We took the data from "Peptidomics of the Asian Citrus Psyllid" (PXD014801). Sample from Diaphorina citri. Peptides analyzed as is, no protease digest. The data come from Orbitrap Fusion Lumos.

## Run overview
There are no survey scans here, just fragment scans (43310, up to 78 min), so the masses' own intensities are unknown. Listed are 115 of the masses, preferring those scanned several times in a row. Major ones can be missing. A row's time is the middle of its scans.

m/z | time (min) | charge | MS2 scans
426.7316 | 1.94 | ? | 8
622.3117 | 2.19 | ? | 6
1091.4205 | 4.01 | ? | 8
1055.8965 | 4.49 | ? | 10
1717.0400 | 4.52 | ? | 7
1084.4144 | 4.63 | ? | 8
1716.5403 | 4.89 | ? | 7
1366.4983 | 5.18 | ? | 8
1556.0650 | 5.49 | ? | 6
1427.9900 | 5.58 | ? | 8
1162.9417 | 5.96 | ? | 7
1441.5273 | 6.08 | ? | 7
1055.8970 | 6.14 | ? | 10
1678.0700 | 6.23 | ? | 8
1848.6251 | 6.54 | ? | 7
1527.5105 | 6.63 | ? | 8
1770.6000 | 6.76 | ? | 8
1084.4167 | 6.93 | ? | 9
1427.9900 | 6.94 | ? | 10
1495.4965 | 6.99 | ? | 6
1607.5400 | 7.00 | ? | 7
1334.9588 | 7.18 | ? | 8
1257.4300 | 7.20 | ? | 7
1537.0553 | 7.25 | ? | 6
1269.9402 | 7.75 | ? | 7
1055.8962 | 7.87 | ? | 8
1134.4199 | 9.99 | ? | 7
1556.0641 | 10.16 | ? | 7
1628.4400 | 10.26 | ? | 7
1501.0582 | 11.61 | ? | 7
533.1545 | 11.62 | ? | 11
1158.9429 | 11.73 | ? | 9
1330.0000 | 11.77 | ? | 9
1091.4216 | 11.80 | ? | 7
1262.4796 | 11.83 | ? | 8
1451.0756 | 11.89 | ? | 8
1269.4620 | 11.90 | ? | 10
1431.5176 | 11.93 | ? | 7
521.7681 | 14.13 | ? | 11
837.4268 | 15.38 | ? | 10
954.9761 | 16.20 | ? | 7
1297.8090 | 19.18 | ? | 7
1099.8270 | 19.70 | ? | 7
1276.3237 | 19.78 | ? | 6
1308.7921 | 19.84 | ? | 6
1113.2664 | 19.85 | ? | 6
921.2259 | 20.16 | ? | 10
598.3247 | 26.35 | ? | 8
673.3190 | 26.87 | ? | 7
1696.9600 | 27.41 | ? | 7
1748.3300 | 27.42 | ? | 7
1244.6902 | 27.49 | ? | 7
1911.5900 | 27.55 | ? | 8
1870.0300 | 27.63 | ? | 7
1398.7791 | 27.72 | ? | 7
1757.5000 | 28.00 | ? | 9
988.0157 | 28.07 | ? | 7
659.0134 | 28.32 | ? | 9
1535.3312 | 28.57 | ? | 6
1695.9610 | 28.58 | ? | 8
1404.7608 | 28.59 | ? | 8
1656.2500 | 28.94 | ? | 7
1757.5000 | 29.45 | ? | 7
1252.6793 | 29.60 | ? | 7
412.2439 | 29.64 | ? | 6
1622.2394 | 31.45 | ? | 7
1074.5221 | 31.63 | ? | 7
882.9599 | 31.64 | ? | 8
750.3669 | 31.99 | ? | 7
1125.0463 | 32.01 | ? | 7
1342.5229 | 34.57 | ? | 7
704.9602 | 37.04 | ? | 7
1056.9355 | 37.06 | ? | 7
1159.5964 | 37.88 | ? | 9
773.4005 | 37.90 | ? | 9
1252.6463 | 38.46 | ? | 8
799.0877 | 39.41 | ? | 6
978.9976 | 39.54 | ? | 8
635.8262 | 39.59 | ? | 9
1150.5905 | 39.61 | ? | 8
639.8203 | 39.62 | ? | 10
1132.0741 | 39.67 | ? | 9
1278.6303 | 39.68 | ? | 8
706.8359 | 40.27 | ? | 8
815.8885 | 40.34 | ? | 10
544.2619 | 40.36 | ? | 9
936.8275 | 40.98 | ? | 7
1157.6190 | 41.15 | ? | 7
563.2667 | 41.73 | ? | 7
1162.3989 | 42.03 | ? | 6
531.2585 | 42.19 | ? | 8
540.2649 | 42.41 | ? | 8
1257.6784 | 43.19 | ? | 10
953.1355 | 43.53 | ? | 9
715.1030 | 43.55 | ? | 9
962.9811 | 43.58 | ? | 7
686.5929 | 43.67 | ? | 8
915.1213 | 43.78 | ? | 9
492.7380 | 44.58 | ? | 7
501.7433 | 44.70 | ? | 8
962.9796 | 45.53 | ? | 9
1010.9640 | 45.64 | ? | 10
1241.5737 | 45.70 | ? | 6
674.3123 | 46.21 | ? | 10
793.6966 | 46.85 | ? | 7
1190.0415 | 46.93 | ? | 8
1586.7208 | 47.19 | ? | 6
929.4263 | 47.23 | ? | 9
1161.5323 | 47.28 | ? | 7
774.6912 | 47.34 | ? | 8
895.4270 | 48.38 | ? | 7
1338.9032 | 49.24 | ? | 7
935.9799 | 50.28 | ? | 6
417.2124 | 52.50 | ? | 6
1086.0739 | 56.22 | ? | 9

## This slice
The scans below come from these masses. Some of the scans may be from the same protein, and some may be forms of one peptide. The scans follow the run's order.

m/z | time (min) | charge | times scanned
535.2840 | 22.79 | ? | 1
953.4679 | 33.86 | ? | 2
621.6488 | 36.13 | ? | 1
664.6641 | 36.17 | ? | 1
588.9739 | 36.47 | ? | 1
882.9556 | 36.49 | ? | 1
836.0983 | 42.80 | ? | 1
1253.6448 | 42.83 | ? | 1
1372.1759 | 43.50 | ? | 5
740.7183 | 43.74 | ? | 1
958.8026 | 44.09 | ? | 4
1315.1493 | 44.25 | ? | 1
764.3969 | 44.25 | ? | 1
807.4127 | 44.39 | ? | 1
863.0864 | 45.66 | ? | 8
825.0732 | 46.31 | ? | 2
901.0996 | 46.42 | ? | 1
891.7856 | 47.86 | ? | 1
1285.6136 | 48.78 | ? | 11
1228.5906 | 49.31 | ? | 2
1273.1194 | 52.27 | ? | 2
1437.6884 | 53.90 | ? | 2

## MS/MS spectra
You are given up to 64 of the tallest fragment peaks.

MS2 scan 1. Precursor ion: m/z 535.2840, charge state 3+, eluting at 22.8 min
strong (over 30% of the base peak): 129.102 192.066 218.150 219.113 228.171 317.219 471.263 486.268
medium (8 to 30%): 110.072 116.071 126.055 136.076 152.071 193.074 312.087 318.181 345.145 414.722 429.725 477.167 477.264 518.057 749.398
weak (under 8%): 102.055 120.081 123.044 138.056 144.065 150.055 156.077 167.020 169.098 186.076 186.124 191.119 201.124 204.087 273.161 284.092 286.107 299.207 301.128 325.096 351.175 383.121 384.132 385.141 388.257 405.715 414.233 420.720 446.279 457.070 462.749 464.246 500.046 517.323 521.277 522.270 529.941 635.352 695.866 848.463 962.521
Best candidate: VNHYKNVNLRPYS (confidence 0.90)
Matched peaks: 110.072 (Imm-H) | 136.076 (Imm-Y) | 186.124 (a2) | 318.181 (y5²⁺) | 351.175 (b3) | 464.246 (y11³⁺) | 522.270 (y4) | 635.352 (y5) | 695.866 (y11²⁺) | 749.398 (y6) | 848.463 (y7) | 962.521 (y8)

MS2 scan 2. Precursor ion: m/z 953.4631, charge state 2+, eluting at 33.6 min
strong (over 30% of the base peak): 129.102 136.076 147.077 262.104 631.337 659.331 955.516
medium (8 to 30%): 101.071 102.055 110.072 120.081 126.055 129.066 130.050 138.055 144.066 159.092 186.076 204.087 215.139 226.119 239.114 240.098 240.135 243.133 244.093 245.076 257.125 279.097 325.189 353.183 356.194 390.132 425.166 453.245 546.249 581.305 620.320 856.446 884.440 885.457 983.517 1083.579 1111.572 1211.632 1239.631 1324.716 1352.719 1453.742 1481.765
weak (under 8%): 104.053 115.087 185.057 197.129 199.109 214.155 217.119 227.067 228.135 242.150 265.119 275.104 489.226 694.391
Best candidate: RMSNGLPQVQQIEYDQ (confidence 0.99)
Matched peaks: 101.071 (Imm-Q) | 102.055 (Imm-E) | 104.053 (Imm-M) | 129.066 (y1-H2O) | 130.050 (y1-NH3) | 136.076 (Imm-Y) | 147.077 (y1) | 244.093 (y2-H2O) | 245.076 (y2-NH3) | 262.104 (y2) | 325.189 (internal PQV) | 356.194 (internal QVQ) | 425.166 (y3) | 453.245 (internal PQVQ) | 489.226 (b4) | 546.249 (b5) | 581.305 (internal PQVQQ) | 620.320 (b11²⁺) | 631.337 (a6) | 659.331 (b6) | 694.391 (internal PQVQQI) | 856.446 (a8) | 884.440 (b8) | 955.516 (a9) | 983.517 (b9) | 1083.579 (a10) | 1111.572 (b10) | 1211.632 (a11) | 1239.631 (b11) | 1324.716 (a12) | 1352.719 (b12) | 1481.765 (b13)

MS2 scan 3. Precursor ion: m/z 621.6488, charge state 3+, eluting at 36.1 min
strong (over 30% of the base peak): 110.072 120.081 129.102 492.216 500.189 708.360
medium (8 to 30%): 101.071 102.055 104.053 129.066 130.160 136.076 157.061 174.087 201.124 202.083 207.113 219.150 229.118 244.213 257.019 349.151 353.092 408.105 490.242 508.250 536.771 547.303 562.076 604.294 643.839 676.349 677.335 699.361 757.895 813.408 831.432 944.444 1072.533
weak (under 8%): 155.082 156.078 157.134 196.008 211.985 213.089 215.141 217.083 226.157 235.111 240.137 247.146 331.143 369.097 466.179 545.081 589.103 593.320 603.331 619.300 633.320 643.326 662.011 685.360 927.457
Best candidate: NSFVETIKMHEQRIM (confidence 0.99)
Matched peaks: 101.071 (Imm-Q) | 102.055 (Imm-E) | 104.053 (Imm-M) | 110.072 (Imm-H) | 120.081 (Imm-F) | 174.087 (a2) | 202.083 (b2) | 331.143 (b3-H2O) | 349.151 (b3) | 536.771 (y8²⁺) | 547.303 (y4) | 593.320 (y9²⁺) | 643.839 (y10²⁺) | 676.349 (y5) | 699.361 (y11-H2O²⁺) | 708.360 (y11²⁺) | 757.895 (y12²⁺) | 813.408 (y6) | 831.432 (y13²⁺) | 944.444 (y7) | 1072.533 (y8)

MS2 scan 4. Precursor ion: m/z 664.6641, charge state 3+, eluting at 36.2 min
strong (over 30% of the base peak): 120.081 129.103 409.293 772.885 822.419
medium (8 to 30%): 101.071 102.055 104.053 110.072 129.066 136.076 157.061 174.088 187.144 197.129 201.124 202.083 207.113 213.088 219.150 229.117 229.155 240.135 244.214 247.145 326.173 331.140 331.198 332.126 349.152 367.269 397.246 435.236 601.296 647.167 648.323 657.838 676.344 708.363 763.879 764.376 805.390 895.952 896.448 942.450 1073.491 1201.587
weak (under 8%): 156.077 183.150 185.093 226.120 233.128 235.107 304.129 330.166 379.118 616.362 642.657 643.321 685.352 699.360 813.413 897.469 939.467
Against scan 3, the neutral mass is about 129.05 Da heavier. The peaks in common include scan 3's b2 and b3. Shifted by that mass: scan 3's y4 to 676.344 (y5 here), y5 to 805.390 (y6 here), y6 to 942.450 (y7 here), y7 to 1073.491 (y8 here), y8 to 1201.587 (y9 here).
Best candidate: NSFVETIKMHEQRIME (confidence 0.99)
Matched peaks: 101.071 (Imm-Q) | 102.055 (Imm-E) | 104.053 (Imm-M) | 110.072 (Imm-H) | 120.081 (Imm-F) | 174.088 (a2) | 201.124 (internal VE-CO) | 202.083 (b2) | 207.113 (internal SF-CO) | 219.150 (internal FV-CO) | 229.117 (internal VE) | 235.107 (internal SF) | 247.145 (internal FV) | 330.166 (y5-NH3²⁺) | 331.140 (b3-H2O) | 332.126 (b3-NH3) | 349.152 (b3) | 601.296 (y9²⁺) | 657.838 (y10²⁺) | 676.344 (y5) | 699.360 (y11-H2O²⁺) | 708.363 (y11²⁺) | 763.879 (y12-H2O²⁺) | 764.376 (y12-NH3²⁺) | 772.885 (y12²⁺) | 805.390 (y6) | 813.413 (y13-H2O²⁺) | 822.419 (y13²⁺) | 895.952 (y14²⁺) | 896.448 (y14²⁺ isotope) | 939.467 (y15²⁺) | 942.450 (y7) | 1073.491 (y8) | 1201.587 (y9)

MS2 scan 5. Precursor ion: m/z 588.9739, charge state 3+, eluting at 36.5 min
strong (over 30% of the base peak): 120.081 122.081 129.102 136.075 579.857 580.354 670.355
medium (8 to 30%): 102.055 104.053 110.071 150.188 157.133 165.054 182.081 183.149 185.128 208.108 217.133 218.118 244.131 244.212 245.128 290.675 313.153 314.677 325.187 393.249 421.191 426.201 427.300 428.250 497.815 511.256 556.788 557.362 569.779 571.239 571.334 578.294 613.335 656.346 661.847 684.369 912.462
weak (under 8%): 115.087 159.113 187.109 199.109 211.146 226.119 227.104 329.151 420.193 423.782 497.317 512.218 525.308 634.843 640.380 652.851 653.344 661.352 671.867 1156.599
Best candidate: AIKDPMGSSKPINPFY (confidence 0.99)
Matched peaks: 104.053 (Imm-M) | 120.081 (Imm-F) | 136.075 (Imm-Y) | 157.133 (a2) | 182.081 (y1) | 185.128 (b2) | 325.187 (internal PIN) | 329.151 (y2) | 426.201 (y3) | 428.250 (b4) | 525.308 (b5) | 556.788 (b11²⁺) | 613.335 (b12²⁺) | 656.346 (b6) | 661.352 (b13-H2O²⁺) | 661.847 (b13-NH3²⁺) | 670.355 (b13²⁺)

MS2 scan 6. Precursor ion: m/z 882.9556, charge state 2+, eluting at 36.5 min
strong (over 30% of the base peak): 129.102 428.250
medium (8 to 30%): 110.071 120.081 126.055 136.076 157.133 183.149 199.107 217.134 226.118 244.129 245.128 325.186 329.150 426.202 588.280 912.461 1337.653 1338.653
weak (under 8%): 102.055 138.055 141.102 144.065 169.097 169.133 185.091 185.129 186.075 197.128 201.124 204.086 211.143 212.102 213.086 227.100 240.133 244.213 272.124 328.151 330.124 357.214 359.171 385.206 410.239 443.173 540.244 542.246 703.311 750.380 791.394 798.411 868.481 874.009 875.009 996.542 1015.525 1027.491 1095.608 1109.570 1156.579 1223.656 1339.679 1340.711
The same neutral mass as scan 5, at another charge and at about the same time. Recurring here: that scan's b2, b4, y2 and y3.
Best candidate: AIKDPMGSSKPINPFY (confidence 0.90)
Matched peaks: 120.081 (Imm-F) | 136.076 (Imm-Y) | 157.133 (a2) | 185.129 (b2) | 325.186 (internal PIN) | 329.150 (y2) | 357.214 (internal IKD) | 359.171 (internal NPF) | 410.239 (b4-H2O) | 426.202 (y3) | 428.250 (b4) | 540.244 (y4) | 588.280 (internal PMGSSK) | 750.380 (y6) | 1015.525 (b10) | 1109.570 (y10) | 1337.653 (y12) | 1338.653 (y12 isotope)

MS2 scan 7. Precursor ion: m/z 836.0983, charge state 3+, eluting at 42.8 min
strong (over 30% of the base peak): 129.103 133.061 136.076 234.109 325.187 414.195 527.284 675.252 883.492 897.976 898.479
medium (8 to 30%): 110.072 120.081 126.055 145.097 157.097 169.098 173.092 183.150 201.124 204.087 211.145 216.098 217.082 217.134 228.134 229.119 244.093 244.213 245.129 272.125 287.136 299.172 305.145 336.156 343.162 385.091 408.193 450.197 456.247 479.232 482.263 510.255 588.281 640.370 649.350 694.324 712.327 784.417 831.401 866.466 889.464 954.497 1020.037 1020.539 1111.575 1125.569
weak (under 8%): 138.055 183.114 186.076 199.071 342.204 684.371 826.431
Best candidate: IDLNAIKDPMGSSKPINPFYATN (confidence 0.99)
Matched peaks: 120.081 (Imm-F) | 133.061 (y1) | 136.076 (Imm-Y) | 145.097 (internal AT-CO) | 173.092 (internal AT) | 183.150 (internal PI-CO) | 201.124 (a2) | 211.145 (internal PI) | 216.098 (y2-H2O) | 217.082 (y2-NH3) | 217.134 (internal PF-CO) | 228.134 (internal LN) | 229.119 (b2) | 234.109 (y2) | 245.129 (internal PF) | 287.136 (y3-H2O) | 299.172 (internal LNA) | 305.145 (y3) | 325.187 (internal PIN) | 336.156 (internal YAT) | 342.204 (b3) | 343.162 (internal DLN) | 408.193 (internal PFY) | 450.197 (y4-H2O) | 456.247 (b4) | 479.232 (internal PFYA) | 482.263 (b9-NH3²⁺) | 510.255 (b5-NH3) | 527.284 (b5) | 588.281 (internal PMGSSK) | 640.370 (b6) | 694.324 (y6-H2O) | 712.327 (y6) | 784.417 (b15²⁺) | 866.466 (b8-NH3) | 883.492 (b8) | 889.464 (b17-NH3²⁺) | 897.976 (b17²⁺) | 898.479 (b17²⁺ isotope) | 1020.037 (b19²⁺) | 1020.539 (b19²⁺ isotope) | 1111.575 (b10)

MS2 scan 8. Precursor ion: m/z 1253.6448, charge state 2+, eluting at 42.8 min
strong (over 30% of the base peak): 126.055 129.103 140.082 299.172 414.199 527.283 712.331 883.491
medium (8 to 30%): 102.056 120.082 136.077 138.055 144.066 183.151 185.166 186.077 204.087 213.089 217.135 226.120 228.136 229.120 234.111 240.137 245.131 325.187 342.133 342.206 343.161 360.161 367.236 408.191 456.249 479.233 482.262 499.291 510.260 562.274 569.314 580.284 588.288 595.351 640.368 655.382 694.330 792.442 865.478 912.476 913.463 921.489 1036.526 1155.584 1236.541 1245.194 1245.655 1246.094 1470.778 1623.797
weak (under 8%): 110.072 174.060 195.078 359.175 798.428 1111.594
Same neutral mass as scan 7, at another charge and at about the same time. The peaks in common include that scan's b3, b4, b5, b6, b8, b10, y2 and y6.
Best candidate: IDLNAIKDPMGSSKPINPFYATN (confidence 0.90)
Matched peaks: 120.082 (Imm-F) | 136.077 (Imm-Y) | 229.120 (b2) | 234.111 (y2) | 299.172 (internal LNA) | 342.206 (b3) | 359.175 (internal NPF) | 456.249 (b4) | 479.233 (internal PFYA) | 499.291 (a5) | 510.260 (b5-NH3) | 527.283 (b5) | 569.314 (internal PINPF) | 580.284 (internal PFYAT) | 588.288 (internal PMGSSK) | 640.368 (b6) | 694.330 (y6-H2O) | 712.331 (y6) | 865.478 (b8-H2O) | 883.491 (b8) | 1036.526 (y9) | 1111.594 (b10) | 1470.778 (b14) | 1623.797 (y15)

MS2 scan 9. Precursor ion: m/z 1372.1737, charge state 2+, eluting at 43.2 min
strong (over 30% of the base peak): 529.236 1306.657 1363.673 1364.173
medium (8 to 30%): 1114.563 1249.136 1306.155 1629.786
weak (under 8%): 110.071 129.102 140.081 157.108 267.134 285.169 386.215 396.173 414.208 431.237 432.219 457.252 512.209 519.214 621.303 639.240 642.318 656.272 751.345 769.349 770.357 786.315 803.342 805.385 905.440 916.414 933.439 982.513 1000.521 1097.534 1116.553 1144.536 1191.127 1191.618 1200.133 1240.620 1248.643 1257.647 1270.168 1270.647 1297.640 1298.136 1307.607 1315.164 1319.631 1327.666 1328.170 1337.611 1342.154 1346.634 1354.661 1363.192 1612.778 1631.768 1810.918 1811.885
Best candidate: RQEDIYQPNSAVLDVVIFHRDDN (confidence 0.99)
Matched peaks: 110.071 (Imm-H) | 285.169 (b2) | 386.215 (a3) | 414.208 (b3) | 512.209 (b4-NH3) | 519.214 (y4) | 529.236 (b4) | 639.240 (y5-NH3) | 642.318 (b5) | 656.272 (y5) | 786.315 (y6-NH3) | 803.342 (y6) | 805.385 (b6) | 916.414 (y7) | 933.439 (b7) | 1097.534 (y9-NH3) | 1114.563 (y9) | 1144.536 (b9) | 1191.127 (b20²⁺) | 1248.643 (b21²⁺) | 1249.136 (b21²⁺ isotope) | 1297.640 (b22-NH3²⁺) | 1298.136 (b22-NH3²⁺ isotope) | 1306.155 (b22²⁺) | 1306.657 (b22²⁺ isotope) | 1363.673 (prec-NH3²⁺) | 1364.173 (prec-NH3²⁺ isotope) | 1612.778 (b14-NH3) | 1629.786 (b14) | 1810.918 (y16)

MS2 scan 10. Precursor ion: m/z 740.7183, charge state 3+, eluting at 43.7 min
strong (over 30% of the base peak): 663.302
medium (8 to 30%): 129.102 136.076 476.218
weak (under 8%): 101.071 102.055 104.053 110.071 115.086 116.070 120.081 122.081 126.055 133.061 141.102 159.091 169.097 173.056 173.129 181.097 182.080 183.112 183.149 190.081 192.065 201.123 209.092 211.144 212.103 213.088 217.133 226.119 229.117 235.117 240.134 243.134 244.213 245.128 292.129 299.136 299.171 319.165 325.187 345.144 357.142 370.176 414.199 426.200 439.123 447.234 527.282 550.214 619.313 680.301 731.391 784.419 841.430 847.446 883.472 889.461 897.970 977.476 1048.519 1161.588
Compared with scan 7, the neutral mass is about 286.14 Da lighter. The peaks in common include scan 7's b2, b5, b15²⁺ and b17²⁺.
Best candidate: IDLNAIKDPMGSSKPINPFY (confidence 0.85)
Matched peaks: 104.053 (Imm-M) | 120.081 (Imm-F) | 136.076 (Imm-Y) | 182.080 (y1) | 201.123 (a2) | 229.117 (b2) | 426.200 (y3) | 527.282 (b5) | 619.313 (b12-H2O²⁺) | 784.419 (b15²⁺) | 847.446 (y15²⁺) | 883.472 (b8) | 889.461 (b17-NH3²⁺) | 897.970 (b17²⁺)

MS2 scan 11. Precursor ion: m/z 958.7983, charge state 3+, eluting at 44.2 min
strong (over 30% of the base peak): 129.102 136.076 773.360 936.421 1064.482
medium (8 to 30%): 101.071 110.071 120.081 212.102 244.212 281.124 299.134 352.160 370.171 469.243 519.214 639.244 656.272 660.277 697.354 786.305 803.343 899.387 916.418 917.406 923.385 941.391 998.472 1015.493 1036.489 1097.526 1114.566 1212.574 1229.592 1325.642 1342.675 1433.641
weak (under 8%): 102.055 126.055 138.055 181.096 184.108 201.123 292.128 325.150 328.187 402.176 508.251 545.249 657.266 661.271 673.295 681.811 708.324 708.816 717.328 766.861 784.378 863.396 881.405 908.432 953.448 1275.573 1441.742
Compared with scan 9, the neutral mass is about 131.04 Da heavier. The peaks in common include that scan's y4, y5, y6, y7 and y9. Moved by the same mass: scan 9's b3 to 545.249 (b4 here), b4 to 660.277 (b5 here), b5 to 773.360 (b6 here), b6 to 936.421 (b7 here), b7 to 1064.482 (b8 here).
Best candidate: MRQEDIYQPNSAVLDVVIFHRDDN (confidence 0.99)
Matched peaks: 101.071 (Imm-Q) | 102.055 (Imm-E) | 110.071 (Imm-H) | 120.081 (Imm-F) | 136.076 (Imm-Y) | 184.108 (internal PN-CO) | 212.102 (internal PN) | 281.124 (internal PNS-H2O) | 292.128 (internal YQ) | 299.134 (internal PNS) | 328.187 (internal VLD) | 370.171 (internal PNSA) | 402.176 (y6²⁺) | 469.243 (internal PNSAV) | 508.251 (y8²⁺) | 519.214 (y4) | 545.249 (b4) | 639.244 (y5-NH3) | 656.272 (y5) | 660.277 (b5) | 673.295 (b11-NH3²⁺) | 681.811 (b11²⁺) | 708.324 (b12-H2O²⁺) | 708.816 (b12-NH3²⁺) | 717.328 (b12²⁺) | 766.861 (b13²⁺) | 773.360 (b6) | 803.343 (y6) | 908.432 (a7) | 916.418 (y7) | 936.421 (b7) | 998.472 (y8-NH3) | 1015.493 (y8) | 1036.489 (a8) | 1064.482 (b8) | 1097.526 (y9-NH3) | 1114.566 (y9) | 1212.574 (y10-NH3) | 1229.592 (y10) | 1275.573 (b10) | 1325.642 (y11-NH3) | 1342.675 (y11) | 1433.641 (b12) | 1441.742 (y12)

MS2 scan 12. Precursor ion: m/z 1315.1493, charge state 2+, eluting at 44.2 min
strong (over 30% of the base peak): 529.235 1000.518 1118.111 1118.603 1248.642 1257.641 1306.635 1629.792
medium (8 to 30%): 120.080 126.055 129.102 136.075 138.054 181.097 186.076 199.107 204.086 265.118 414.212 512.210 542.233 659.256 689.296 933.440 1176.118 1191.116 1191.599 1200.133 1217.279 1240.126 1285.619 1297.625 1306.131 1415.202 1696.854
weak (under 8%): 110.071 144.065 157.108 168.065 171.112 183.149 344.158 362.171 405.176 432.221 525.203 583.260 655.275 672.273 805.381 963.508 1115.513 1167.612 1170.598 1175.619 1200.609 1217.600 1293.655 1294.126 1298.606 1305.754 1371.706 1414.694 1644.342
Compared with scan 9, the neutral mass is about 114.05 Da lighter. Recurring here: scan 9's b3, b4, b6, b7, b14, b20²⁺ and b21²⁺. Shifted by that mass: scan 9's y4 to 405.176 (y3 here), y5 to 542.233 (y4 here), y6 to 689.296 (y5 here), y9 to 1000.518 (y8 here), y16 to 1696.854 (y15 here).
Best candidate: RQEDIYQPNSAVLDVVIFHRDD (confidence 0.90)
Matched peaks: 110.071 (Imm-H) | 120.080 (Imm-F) | 136.075 (Imm-Y) | 171.112 (internal AV) | 405.176 (y3) | 414.212 (b3) | 512.210 (b4-NH3) | 525.203 (y4-NH3) | 529.235 (b4) | 542.233 (y4) | 672.273 (y5-NH3) | 689.296 (y5) | 805.381 (b6) | 933.440 (b7) | 1000.518 (y8) | 1191.116 (b20²⁺) | 1240.126 (b21-NH3²⁺) | 1248.642 (b21²⁺) | 1306.131 (prec-H2O²⁺) | 1306.635 (prec-NH3²⁺) | 1629.792 (b14) | 1696.854 (y15)

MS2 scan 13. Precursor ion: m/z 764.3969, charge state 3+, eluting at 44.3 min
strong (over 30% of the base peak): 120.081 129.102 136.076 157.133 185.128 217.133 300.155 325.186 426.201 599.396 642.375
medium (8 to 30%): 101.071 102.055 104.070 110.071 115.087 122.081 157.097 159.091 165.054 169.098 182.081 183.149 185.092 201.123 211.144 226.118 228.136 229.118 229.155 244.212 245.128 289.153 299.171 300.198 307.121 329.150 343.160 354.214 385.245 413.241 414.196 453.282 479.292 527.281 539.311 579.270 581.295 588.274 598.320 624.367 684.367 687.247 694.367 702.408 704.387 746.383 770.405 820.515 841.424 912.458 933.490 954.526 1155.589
Compared with scan 10, the neutral mass is about 71.04 Da heavier. Shared peaks include that scan's y1 and y3. Moved by the same mass, divided by the ion's charge: that scan's b2 to 300.155 (b3 here), b5 to 598.320 (b6 here), b8 to 954.526 (b9 here), b17²⁺ to 933.490 (b18²⁺ here).
Best candidate: AIDLNAIKDPMGSSKPINPFY (confidence 0.90)
Matched peaks: 120.081 (Imm-F) | 136.076 (Imm-Y) | 157.133 (a2) | 182.081 (y1) | 185.128 (b2) | 299.171 (internal LNA) | 300.155 (b3) | 325.186 (internal PIN) | 329.150 (y2) | 343.160 (internal DLN) | 385.245 (a4) | 413.241 (b4) | 414.196 (internal DLNA) | 426.201 (y3) | 453.282 (internal KPIN) | 527.281 (b5) | 581.295 (b6-NH3) | 598.320 (b6) | 694.367 (b7-NH3) | 933.490 (b18²⁺) | 954.526 (b9)

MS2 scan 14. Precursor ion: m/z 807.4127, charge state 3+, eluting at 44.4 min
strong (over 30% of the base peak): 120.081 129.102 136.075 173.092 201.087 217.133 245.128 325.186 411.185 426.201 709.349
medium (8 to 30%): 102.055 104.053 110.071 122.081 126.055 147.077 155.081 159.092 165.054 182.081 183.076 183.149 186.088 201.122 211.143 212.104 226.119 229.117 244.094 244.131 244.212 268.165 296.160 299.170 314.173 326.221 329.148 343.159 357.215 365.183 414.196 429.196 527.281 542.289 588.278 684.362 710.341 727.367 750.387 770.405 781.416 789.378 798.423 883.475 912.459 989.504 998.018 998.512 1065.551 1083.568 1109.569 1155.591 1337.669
Relative to scan 13, the neutral mass is about 129.05 Da heavier. The peaks in common include scan 13's y1, y2 and y3. Shifted by that mass: that scan's b2 to 314.173 (b3 here), b3 to 429.196 (b4 here), b4 to 542.289 (b5 here), b6 to 727.367 (b7 here), b9 to 1083.568 (b10 here).
Best candidate: EAIDLNAIKDPMGSSKPINPFY (confidence 0.99)
Matched peaks: 102.055 (a1) | 104.053 (Imm-M) | 120.081 (Imm-F) | 136.075 (Imm-Y) | 173.092 (a2) | 182.081 (y1) | 183.076 (b2-H2O) | 183.149 (internal PI-CO) | 186.088 (internal NA) | 201.087 (b2) | 211.143 (internal PI) | 212.104 (internal NP) | 217.133 (internal PF-CO) | 229.117 (internal ID) | 244.131 (internal KD) | 245.128 (internal PF) | 296.160 (b3-H2O) | 299.170 (internal LNA) | 314.173 (b3) | 325.186 (internal PIN) | 329.148 (y2) | 343.159 (internal DLN) | 357.215 (internal IKD) | 411.185 (b4-H2O) | 426.201 (y3) | 429.196 (b4) | 542.289 (b5) | 709.349 (b7-H2O) | 710.341 (b7-NH3) | 727.367 (b7) | 750.387 (y6) | 989.504 (b19-NH3²⁺) | 998.018 (b19²⁺) | 998.512 (b19²⁺ isotope) | 1065.551 (b10-H2O) | 1083.568 (b10) | 1109.569 (y10) | 1337.669 (y12)

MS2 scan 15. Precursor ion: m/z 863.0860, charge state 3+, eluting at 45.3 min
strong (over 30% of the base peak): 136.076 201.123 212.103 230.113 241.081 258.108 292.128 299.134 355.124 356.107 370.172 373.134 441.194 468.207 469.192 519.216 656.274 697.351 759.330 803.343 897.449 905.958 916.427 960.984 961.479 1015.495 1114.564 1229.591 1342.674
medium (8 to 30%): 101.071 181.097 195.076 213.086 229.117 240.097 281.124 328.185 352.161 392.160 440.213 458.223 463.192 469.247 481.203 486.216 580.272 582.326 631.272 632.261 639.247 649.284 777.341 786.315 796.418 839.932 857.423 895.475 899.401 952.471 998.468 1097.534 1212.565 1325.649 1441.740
Relative to scan 9, this peptide measures about 156.10 Da lighter. The peaks in common include scan 9's y4, y5, y6, y7 and y9. Moved by the same mass: that scan's b3 to 258.108 (b2 here), b4 to 373.134 (b3 here), b5 to 486.216 (b4 here), b6 to 649.284 (b5 here), b7 to 777.341 (b6 here).
Best candidate: QEDIYQPNSAVLDVVIFHRDDN (confidence 0.99)
Matched peaks: 101.071 (a1) | 136.076 (Imm-Y) | 201.123 (internal DI-CO) | 212.103 (internal PN) | 229.117 (internal DI) | 230.113 (a2) | 240.097 (b2-H2O) | 241.081 (b2-NH3) | 258.108 (b2) | 281.124 (internal PNS-H2O) | 292.128 (internal YQ) | 299.134 (internal PNS) | 328.185 (internal VLD) | 355.124 (b3-H2O) | 356.107 (b3-NH3) | 370.172 (internal PNSA) | 373.134 (b3) | 458.223 (a4) | 468.207 (b4-H2O) | 469.192 (b4-NH3) | 486.216 (b4) | 519.216 (y4) | 582.326 (internal PNSAVL) | 631.272 (b5-H2O) | 632.261 (b5-NH3) | 639.247 (y5-NH3) | 649.284 (b5) | 656.274 (y5) | 759.330 (b6-H2O) | 777.341 (b6) | 786.315 (y6-NH3) | 803.343 (y6) | 857.423 (y15²⁺) | 897.449 (y16-NH3²⁺) | 899.401 (y7-NH3) | 905.958 (y16²⁺) | 916.427 (y7) | 960.984 (y17-H2O²⁺) | 961.479 (y17-NH3²⁺) | 998.468 (y8-NH3) | 1015.495 (y8) | 1097.534 (y9-NH3) | 1114.564 (y9) | 1212.565 (y10-NH3) | 1229.591 (y10) | 1325.649 (y11-NH3) | 1342.674 (y11) | 1441.740 (y12)

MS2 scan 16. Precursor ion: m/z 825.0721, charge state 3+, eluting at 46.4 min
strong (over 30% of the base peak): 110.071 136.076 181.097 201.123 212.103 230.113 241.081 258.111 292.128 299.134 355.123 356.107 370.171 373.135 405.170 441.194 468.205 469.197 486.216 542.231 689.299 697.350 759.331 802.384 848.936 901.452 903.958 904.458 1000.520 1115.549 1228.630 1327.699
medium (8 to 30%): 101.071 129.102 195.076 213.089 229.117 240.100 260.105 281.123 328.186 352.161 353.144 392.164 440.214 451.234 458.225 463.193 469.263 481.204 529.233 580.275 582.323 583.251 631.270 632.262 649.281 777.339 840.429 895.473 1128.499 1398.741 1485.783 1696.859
Against scan 15, the neutral mass is about 114.04 Da lighter. The peaks in common include that scan's b2, b3, b4, b5 and b6. Shifted by that mass: that scan's y4 to 405.170 (y3 here), y5 to 542.231 (y4 here), y6 to 689.299 (y5 here), y7 to 802.384 (y6 here), y8 to 901.452 (y7 here).
Best candidate: QEDIYQPNSAVLDVVIFHRDD (confidence 0.99)
Matched peaks: 101.071 (a1) | 110.071 (Imm-H) | 136.076 (Imm-Y) | 201.123 (internal DI-CO) | 212.103 (internal PN) | 229.117 (internal DI) | 230.113 (a2) | 240.100 (b2-H2O) | 241.081 (b2-NH3) | 258.111 (b2) | 281.123 (internal PNS-H2O) | 292.128 (internal YQ) | 299.134 (internal PNS) | 328.186 (internal VLD) | 355.123 (b3-H2O) | 356.107 (b3-NH3) | 370.171 (internal PNSA) | 373.135 (b3) | 405.170 (y3) | 451.234 (y7²⁺) | 458.225 (a4) | 468.205 (b4-H2O) | 469.197 (b4-NH3) | 486.216 (b4) | 542.231 (y4) | 582.323 (internal PNSAVL) | 631.270 (b5-H2O) | 632.262 (b5-NH3) | 649.281 (b5) | 689.299 (y5) | 759.331 (b6-H2O) | 777.339 (b6) | 802.384 (y6) | 840.429 (y15-NH3²⁺) | 848.936 (y15²⁺) | 901.452 (y7) | 903.958 (y16-H2O²⁺) | 904.458 (y16-NH3²⁺) | 1000.520 (y8) | 1115.549 (y9) | 1128.499 (b10-H2O) | 1228.630 (y10) | 1327.699 (y11) | 1398.741 (y12) | 1485.783 (y13) | 1696.859 (y15)

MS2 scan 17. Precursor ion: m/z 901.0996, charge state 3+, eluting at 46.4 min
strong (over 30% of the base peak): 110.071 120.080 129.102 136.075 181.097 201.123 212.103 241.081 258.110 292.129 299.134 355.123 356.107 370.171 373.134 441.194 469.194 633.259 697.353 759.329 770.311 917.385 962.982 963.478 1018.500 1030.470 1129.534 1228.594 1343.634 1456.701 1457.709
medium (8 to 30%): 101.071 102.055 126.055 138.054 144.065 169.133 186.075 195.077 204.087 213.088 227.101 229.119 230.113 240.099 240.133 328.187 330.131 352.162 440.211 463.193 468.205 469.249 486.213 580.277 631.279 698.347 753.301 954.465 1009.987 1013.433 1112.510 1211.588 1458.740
Against scan 15, the neutral mass is about 114.04 Da heavier. Recurring here: that scan's b2, b3 and b4. Shifted by that mass: that scan's y4 to 633.259 (y5 here), y5 to 770.311 (y6 here), y6 to 917.385 (y7 here), y7 to 1030.470 (y8 here), y8 to 1129.534 (y9 here).
Best candidate: QEDIYQPNSAVLDVVIFHRDDNN (confidence 0.99)
Matched peaks: 101.071 (a1) | 102.055 (Imm-E) | 110.071 (Imm-H) | 120.080 (Imm-F) | 136.075 (Imm-Y) | 201.123 (internal DI-CO) | 212.103 (internal PN) | 229.119 (internal DI) | 230.113 (a2) | 240.099 (b2-H2O) | 241.081 (b2-NH3) | 258.110 (b2) | 292.129 (internal YQ) | 299.134 (internal PNS) | 328.187 (internal VLD) | 355.123 (b3-H2O) | 356.107 (b3-NH3) | 370.171 (internal PNSA) | 373.134 (b3) | 468.205 (b4-H2O) | 469.194 (b4-NH3) | 486.213 (b4) | 631.279 (b5-H2O) | 633.259 (y5) | 753.301 (y6-NH3) | 759.329 (b6-H2O) | 770.311 (y6) | 917.385 (y7) | 954.465 (y17-NH3²⁺) | 962.982 (y17²⁺) | 963.478 (y17²⁺ isotope) | 1013.433 (y8-NH3) | 1018.500 (y18-NH3²⁺) | 1030.470 (y8) | 1112.510 (y9-NH3) | 1129.534 (y9) | 1211.588 (y10-NH3) | 1228.594 (y10) | 1343.634 (y11) | 1456.701 (y12) | 1457.709 (y12 isotope)

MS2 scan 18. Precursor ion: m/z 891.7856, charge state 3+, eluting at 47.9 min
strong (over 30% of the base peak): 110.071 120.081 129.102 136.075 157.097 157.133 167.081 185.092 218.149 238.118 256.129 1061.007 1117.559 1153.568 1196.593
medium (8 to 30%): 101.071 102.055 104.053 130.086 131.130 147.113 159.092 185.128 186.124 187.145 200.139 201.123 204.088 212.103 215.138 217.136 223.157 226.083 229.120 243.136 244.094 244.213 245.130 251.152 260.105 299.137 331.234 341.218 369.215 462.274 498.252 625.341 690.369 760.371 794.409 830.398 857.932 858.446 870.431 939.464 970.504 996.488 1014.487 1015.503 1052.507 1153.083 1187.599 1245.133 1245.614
Best candidate: LAPSALENYQTMLRDPTFYMIAK (confidence 0.99)
Matched peaks: 101.071 (Imm-Q) | 102.055 (Imm-E) | 104.053 (Imm-M) | 120.081 (Imm-F) | 129.102 (y1-H2O) | 130.086 (y1-NH3) | 136.075 (Imm-Y) | 147.113 (y1) | 157.097 (internal PS-CO) | 157.133 (a2) | 167.081 (internal PS-H2O) | 185.092 (internal PS) | 185.128 (b2) | 200.139 (y2-H2O) | 201.123 (y2-NH3) | 215.138 (internal LE-CO) | 217.136 (internal ML-CO) | 218.149 (y2) | 226.083 (internal EN-H2O) | 238.118 (internal APS-H2O) | 243.136 (internal LE) | 244.094 (internal EN) | 245.130 (internal ML) | 256.129 (internal APS) | 331.234 (y3) | 341.218 (a4) | 369.215 (b4) | 462.274 (y4) | 498.252 (internal PSALE) | 625.341 (y5) | 857.932 (y14²⁺) | 939.464 (y15²⁺) | 970.504 (y8) | 996.488 (y16²⁺) | 1052.507 (y17-NH3²⁺) | 1061.007 (y17²⁺) | 1117.559 (y18²⁺) | 1153.083 (y19²⁺) | 1187.599 (y20-H2O²⁺) | 1196.593 (y20²⁺) | 1245.133 (y21²⁺)

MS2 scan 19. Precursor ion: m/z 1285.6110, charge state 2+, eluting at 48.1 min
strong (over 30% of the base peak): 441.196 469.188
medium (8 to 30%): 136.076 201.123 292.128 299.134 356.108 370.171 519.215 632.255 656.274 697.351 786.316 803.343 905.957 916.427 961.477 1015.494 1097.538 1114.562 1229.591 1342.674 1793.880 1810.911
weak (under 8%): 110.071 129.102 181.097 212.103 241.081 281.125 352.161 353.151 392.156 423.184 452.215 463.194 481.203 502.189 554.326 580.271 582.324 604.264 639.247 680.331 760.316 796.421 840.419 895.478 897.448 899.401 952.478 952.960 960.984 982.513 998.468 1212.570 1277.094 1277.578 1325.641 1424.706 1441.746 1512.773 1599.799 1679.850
Against scan 15, the neutral mass is about 17.03 Da lighter. Shared peaks include scan 15's y6, y7, y8, y9, y10, y11, y12 and y16²⁺. Shifted by that mass: that scan's b2 to 241.081, b3 to 356.108, b4 to 469.188, b5 to 632.255, b6 to 760.316.
Best candidate: (pyro)-QEDIYQPNSAVLDVVIFHRDDN (confidence 0.99)
Matched peaks: 110.071 (Imm-H) | 136.076 (Imm-Y) | 212.103 (internal PN) | 241.081 (b2) | 281.125 (internal PNS-H2O) | 292.128 (internal YQ) | 299.134 (internal PNS) | 356.108 (b3) | 370.171 (internal PNSA) | 441.196 (a4) | 469.188 (b4) | 502.189 (y4-NH3) | 519.215 (y4) | 582.324 (internal PNSAVL) | 604.264 (a5) | 632.255 (b5) | 639.247 (y5-NH3) | 656.274 (y5) | 760.316 (b6) | 786.316 (y6-NH3) | 803.343 (y6) | 897.448 (y16-NH3²⁺) | 899.401 (y7-NH3) | 905.957 (y16²⁺) | 916.427 (y7) | 960.984 (y17-H2O²⁺) | 961.477 (y17-NH3²⁺) | 998.468 (y8-NH3) | 1015.494 (y8) | 1097.538 (y9-NH3) | 1114.562 (y9) | 1212.570 (y10-NH3) | 1229.591 (y10) | 1277.094 (prec-NH3²⁺) | 1325.641 (y11-NH3) | 1342.674 (y11) | 1424.706 (y12-NH3) | 1441.746 (y12) | 1512.773 (y13) | 1599.799 (y14) | 1793.880 (y16-NH3) | 1810.911 (y16)

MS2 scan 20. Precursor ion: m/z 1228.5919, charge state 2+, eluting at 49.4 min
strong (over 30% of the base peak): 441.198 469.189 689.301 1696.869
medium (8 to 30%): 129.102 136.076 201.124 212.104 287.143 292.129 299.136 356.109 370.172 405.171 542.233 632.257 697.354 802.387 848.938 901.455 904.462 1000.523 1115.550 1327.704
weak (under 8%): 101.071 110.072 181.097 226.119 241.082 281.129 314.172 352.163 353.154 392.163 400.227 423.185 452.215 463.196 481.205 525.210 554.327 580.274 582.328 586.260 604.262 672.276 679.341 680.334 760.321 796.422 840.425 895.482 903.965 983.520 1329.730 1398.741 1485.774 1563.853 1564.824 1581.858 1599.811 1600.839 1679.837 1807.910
Against scan 16, this peptide measures about 17.03 Da lighter. The peaks in common include scan 16's y7, y8, y9, y11, y12, y13, y15 and y15²⁺. Moved by the same mass: scan 16's b2 to 241.082, b3 to 356.109, b4 to 469.189, b5 to 632.257, b6 to 760.321.
Best candidate: (pyro)-QEDIYQPNSAVLDVVIFHRDD (confidence 0.99)
Matched peaks: 101.071 (Imm-Q) | 110.072 (Imm-H) | 136.076 (Imm-Y) | 212.104 (internal PN) | 226.119 (internal QP) | 241.082 (b2) | 292.129 (internal YQ) | 299.136 (internal PNS) | 314.172 (internal DVV) | 356.109 (b3) | 370.172 (internal PNSA) | 405.171 (y3) | 441.198 (a4) | 469.189 (b4) | 525.210 (y4-NH3) | 542.233 (y4) | 582.328 (internal PNSAVL) | 604.262 (a5) | 632.257 (b5) | 672.276 (y5-NH3) | 689.301 (y5) | 760.321 (b6) | 802.387 (y6) | 840.425 (y15-NH3²⁺) | 848.938 (y15²⁺) | 901.455 (y7) | 903.965 (y16-H2O²⁺) | 904.462 (y16-NH3²⁺) | 1000.523 (y8) | 1115.550 (y9) | 1327.704 (y11) | 1398.741 (y12) | 1485.774 (y13) | 1599.811 (y14) | 1679.837 (y15-NH3) | 1696.869 (y15) | 1807.910 (y16-NH3)

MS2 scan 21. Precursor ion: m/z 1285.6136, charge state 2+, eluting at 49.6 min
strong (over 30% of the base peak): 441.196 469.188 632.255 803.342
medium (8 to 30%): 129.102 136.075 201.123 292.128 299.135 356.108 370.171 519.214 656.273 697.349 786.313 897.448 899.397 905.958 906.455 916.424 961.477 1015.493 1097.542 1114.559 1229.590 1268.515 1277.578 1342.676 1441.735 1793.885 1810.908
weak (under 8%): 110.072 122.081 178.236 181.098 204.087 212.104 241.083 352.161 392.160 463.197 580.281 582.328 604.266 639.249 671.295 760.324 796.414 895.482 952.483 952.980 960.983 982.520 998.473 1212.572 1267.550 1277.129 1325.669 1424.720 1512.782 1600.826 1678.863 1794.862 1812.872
The same precursor as scan 19. The peaks in common include that scan's y8, y9, y10, y11, y12, y13, y16 and y16²⁺.
Best candidate: (pyro)-QEDIYQPNSAVLDVVIFHRDDN (confidence 0.99)
Matched peaks: 110.072 (Imm-H) | 136.075 (Imm-Y) | 212.104 (internal PN) | 241.083 (b2) | 292.128 (internal YQ) | 299.135 (internal PNS) | 356.108 (b3) | 370.171 (internal PNSA) | 441.196 (a4) | 469.188 (b4) | 519.214 (y4) | 582.328 (internal PNSAVL) | 632.255 (b5) | 639.249 (y5-NH3) | 656.273 (y5) | 760.324 (b6) | 786.313 (y6-NH3) | 803.342 (y6) | 897.448 (y16-NH3²⁺) | 899.397 (y7-NH3) | 905.958 (y16²⁺) | 906.455 (y16²⁺ isotope) | 916.424 (y7) | 960.983 (y17-H2O²⁺) | 961.477 (y17-NH3²⁺) | 998.473 (y8-NH3) | 1015.493 (y8) | 1097.542 (y9-NH3) | 1114.559 (y9) | 1212.572 (y10-NH3) | 1229.590 (y10) | 1342.676 (y11) | 1424.720 (y12-NH3) | 1441.735 (y12) | 1512.782 (y13) | 1793.885 (y16-NH3) | 1810.908 (y16)

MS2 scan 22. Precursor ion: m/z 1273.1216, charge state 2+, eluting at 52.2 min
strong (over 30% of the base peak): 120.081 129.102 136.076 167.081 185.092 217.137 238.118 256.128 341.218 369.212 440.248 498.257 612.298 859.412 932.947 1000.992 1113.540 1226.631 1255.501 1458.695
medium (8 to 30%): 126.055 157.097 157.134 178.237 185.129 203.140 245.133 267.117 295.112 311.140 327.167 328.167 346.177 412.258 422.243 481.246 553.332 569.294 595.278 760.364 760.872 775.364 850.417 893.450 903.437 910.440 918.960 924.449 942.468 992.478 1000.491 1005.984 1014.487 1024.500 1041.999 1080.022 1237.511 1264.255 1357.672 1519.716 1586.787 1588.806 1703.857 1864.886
Best candidate: LAPSALENYQTMLRDPTFYMIA (confidence 0.99)
Matched peaks: 120.081 (Imm-F) | 136.076 (Imm-Y) | 157.134 (a2) | 185.129 (b2) | 203.140 (y2) | 238.118 (internal APS-H2O) | 256.128 (internal APS) | 327.167 (internal APSA) | 328.167 (internal TML-H2O) | 341.218 (a4) | 346.177 (internal TML) | 369.212 (b4) | 412.258 (a5) | 422.243 (b5-H2O) | 440.248 (b5) | 498.257 (internal PSALE) | 553.332 (b6) | 612.298 (internal PSALEN) | 942.468 (b9-NH3) | 1080.022 (y18-H2O²⁺) | 1113.540 (y9) | 1226.631 (y10) | 1357.672 (y11) | 1458.695 (y12) | 1586.787 (y13) | 1588.806 (b14) | 1703.857 (b15)

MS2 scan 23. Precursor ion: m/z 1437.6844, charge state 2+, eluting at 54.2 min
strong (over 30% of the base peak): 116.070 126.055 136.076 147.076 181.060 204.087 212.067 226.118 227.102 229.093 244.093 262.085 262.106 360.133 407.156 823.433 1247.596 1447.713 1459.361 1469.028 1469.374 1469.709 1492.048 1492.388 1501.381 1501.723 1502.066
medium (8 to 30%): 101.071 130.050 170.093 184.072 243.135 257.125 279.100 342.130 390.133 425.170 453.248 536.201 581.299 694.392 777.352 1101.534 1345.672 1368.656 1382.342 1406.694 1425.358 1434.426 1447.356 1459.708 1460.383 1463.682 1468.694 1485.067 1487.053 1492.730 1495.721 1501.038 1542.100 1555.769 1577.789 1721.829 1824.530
Best candidate: PQVQQIEYDQPIQPGFNPELQYEN (confidence 0.90)
Matched peaks: 101.071 (Imm-Q) | 136.076 (Imm-Y) | 226.118 (b2) | 244.093 (y2-H2O) | 262.106 (y2) | 407.156 (y3-H2O) | 425.170 (y3) | 453.248 (b4) | 536.201 (y4-NH3) | 581.299 (b5) | 694.392 (b6) | 777.352 (y6-H2O) | 823.433 (b7) | 1101.534 (b9) | 1721.829 (b15)

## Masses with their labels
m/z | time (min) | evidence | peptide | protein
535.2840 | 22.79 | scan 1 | VNHYKNVNLRPYS | Allergen Cr-PI (A0A1S4EI64)
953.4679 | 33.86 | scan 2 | RMSNGLPQVQQIEYDQ | Allergen Cr-PI (A0A1S4EI64)
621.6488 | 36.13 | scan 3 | NSFVETIKMHEQRIM | Allergen Cr-PI (A0A1S4EI64)
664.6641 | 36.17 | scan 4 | NSFVETIKMHEQRIME | Allergen Cr-PI (A0A1S4EI64)
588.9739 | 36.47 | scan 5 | AIKDPMGSSKPINPFY | Allergen Cr-PI (A0A1S4EI64)
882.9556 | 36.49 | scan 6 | AIKDPMGSSKPINPFY | Allergen Cr-PI (A0A1S4EI64)
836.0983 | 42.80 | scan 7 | IDLNAIKDPMGSSKPINPFYATN | Allergen Cr-PI (A0A1S4EI64)
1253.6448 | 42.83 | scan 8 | IDLNAIKDPMGSSKPINPFYATN | Allergen Cr-PI (A0A1S4EI64)
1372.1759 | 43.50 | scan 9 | RQEDIYQPNSAVLDVVIFHRDDN | Allergen Cr-PI (A0A1S4EI64)
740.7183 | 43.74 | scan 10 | IDLNAIKDPMGSSKPINPFY | Allergen Cr-PI (A0A1S4EI64)
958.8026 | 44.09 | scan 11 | MRQEDIYQPNSAVLDVVIFHRDDN | Allergen Cr-PI (A0A1S4EI64)
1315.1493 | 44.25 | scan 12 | RQEDIYQPNSAVLDVVIFHRDD | Allergen Cr-PI (A0A1S4EI64)
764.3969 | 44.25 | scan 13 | AIDLNAIKDPMGSSKPINPFY | Allergen Cr-PI (A0A1S4EI64)
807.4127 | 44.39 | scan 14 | EAIDLNAIKDPMGSSKPINPFY | Allergen Cr-PI (A0A1S4EI64)
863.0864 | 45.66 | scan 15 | QEDIYQPNSAVLDVVIFHRDDN | Allergen Cr-PI (A0A1S4EI64)
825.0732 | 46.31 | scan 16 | QEDIYQPNSAVLDVVIFHRDD | Allergen Cr-PI (A0A1S4EI64)
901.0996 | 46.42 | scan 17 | QEDIYQPNSAVLDVVIFHRDDNN | Allergen Cr-PI (A0A1S4EI64)
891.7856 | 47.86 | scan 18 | LAPSALENYQTMLRDPTFYMIAK | Allergen Cr-PI (A0A1S4EI64)
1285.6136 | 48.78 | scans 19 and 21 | (pyro)-QEDIYQPNSAVLDVVIFHRDDN | Allergen Cr-PI (A0A1S4EI64)
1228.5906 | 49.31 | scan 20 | (pyro)-QEDIYQPNSAVLDVVIFHRDD | Allergen Cr-PI (A0A1S4EI64)
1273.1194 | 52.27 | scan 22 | LAPSALENYQTMLRDPTFYMIA | Allergen Cr-PI (A0A1S4EI64)
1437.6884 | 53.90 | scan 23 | PQVQQIEYDQPIQPGFNPELQYEN | Allergen Cr-PI (A0A1S4EI64)

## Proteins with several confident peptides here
- Scans 1, 2, 3, 4, 5, 6, 7, 8, 9, 10, 11, 12, 13, 14, 15, 16, 17, 18, 19, 20, 21, 22 and 23: 18 peptides of Allergen Cr-PI (LOC103514781, A0A1S4EI64). These scans cover residues 391-420, 450-489, 530-552, 558-570 and 990-1014 of its 1078 residues.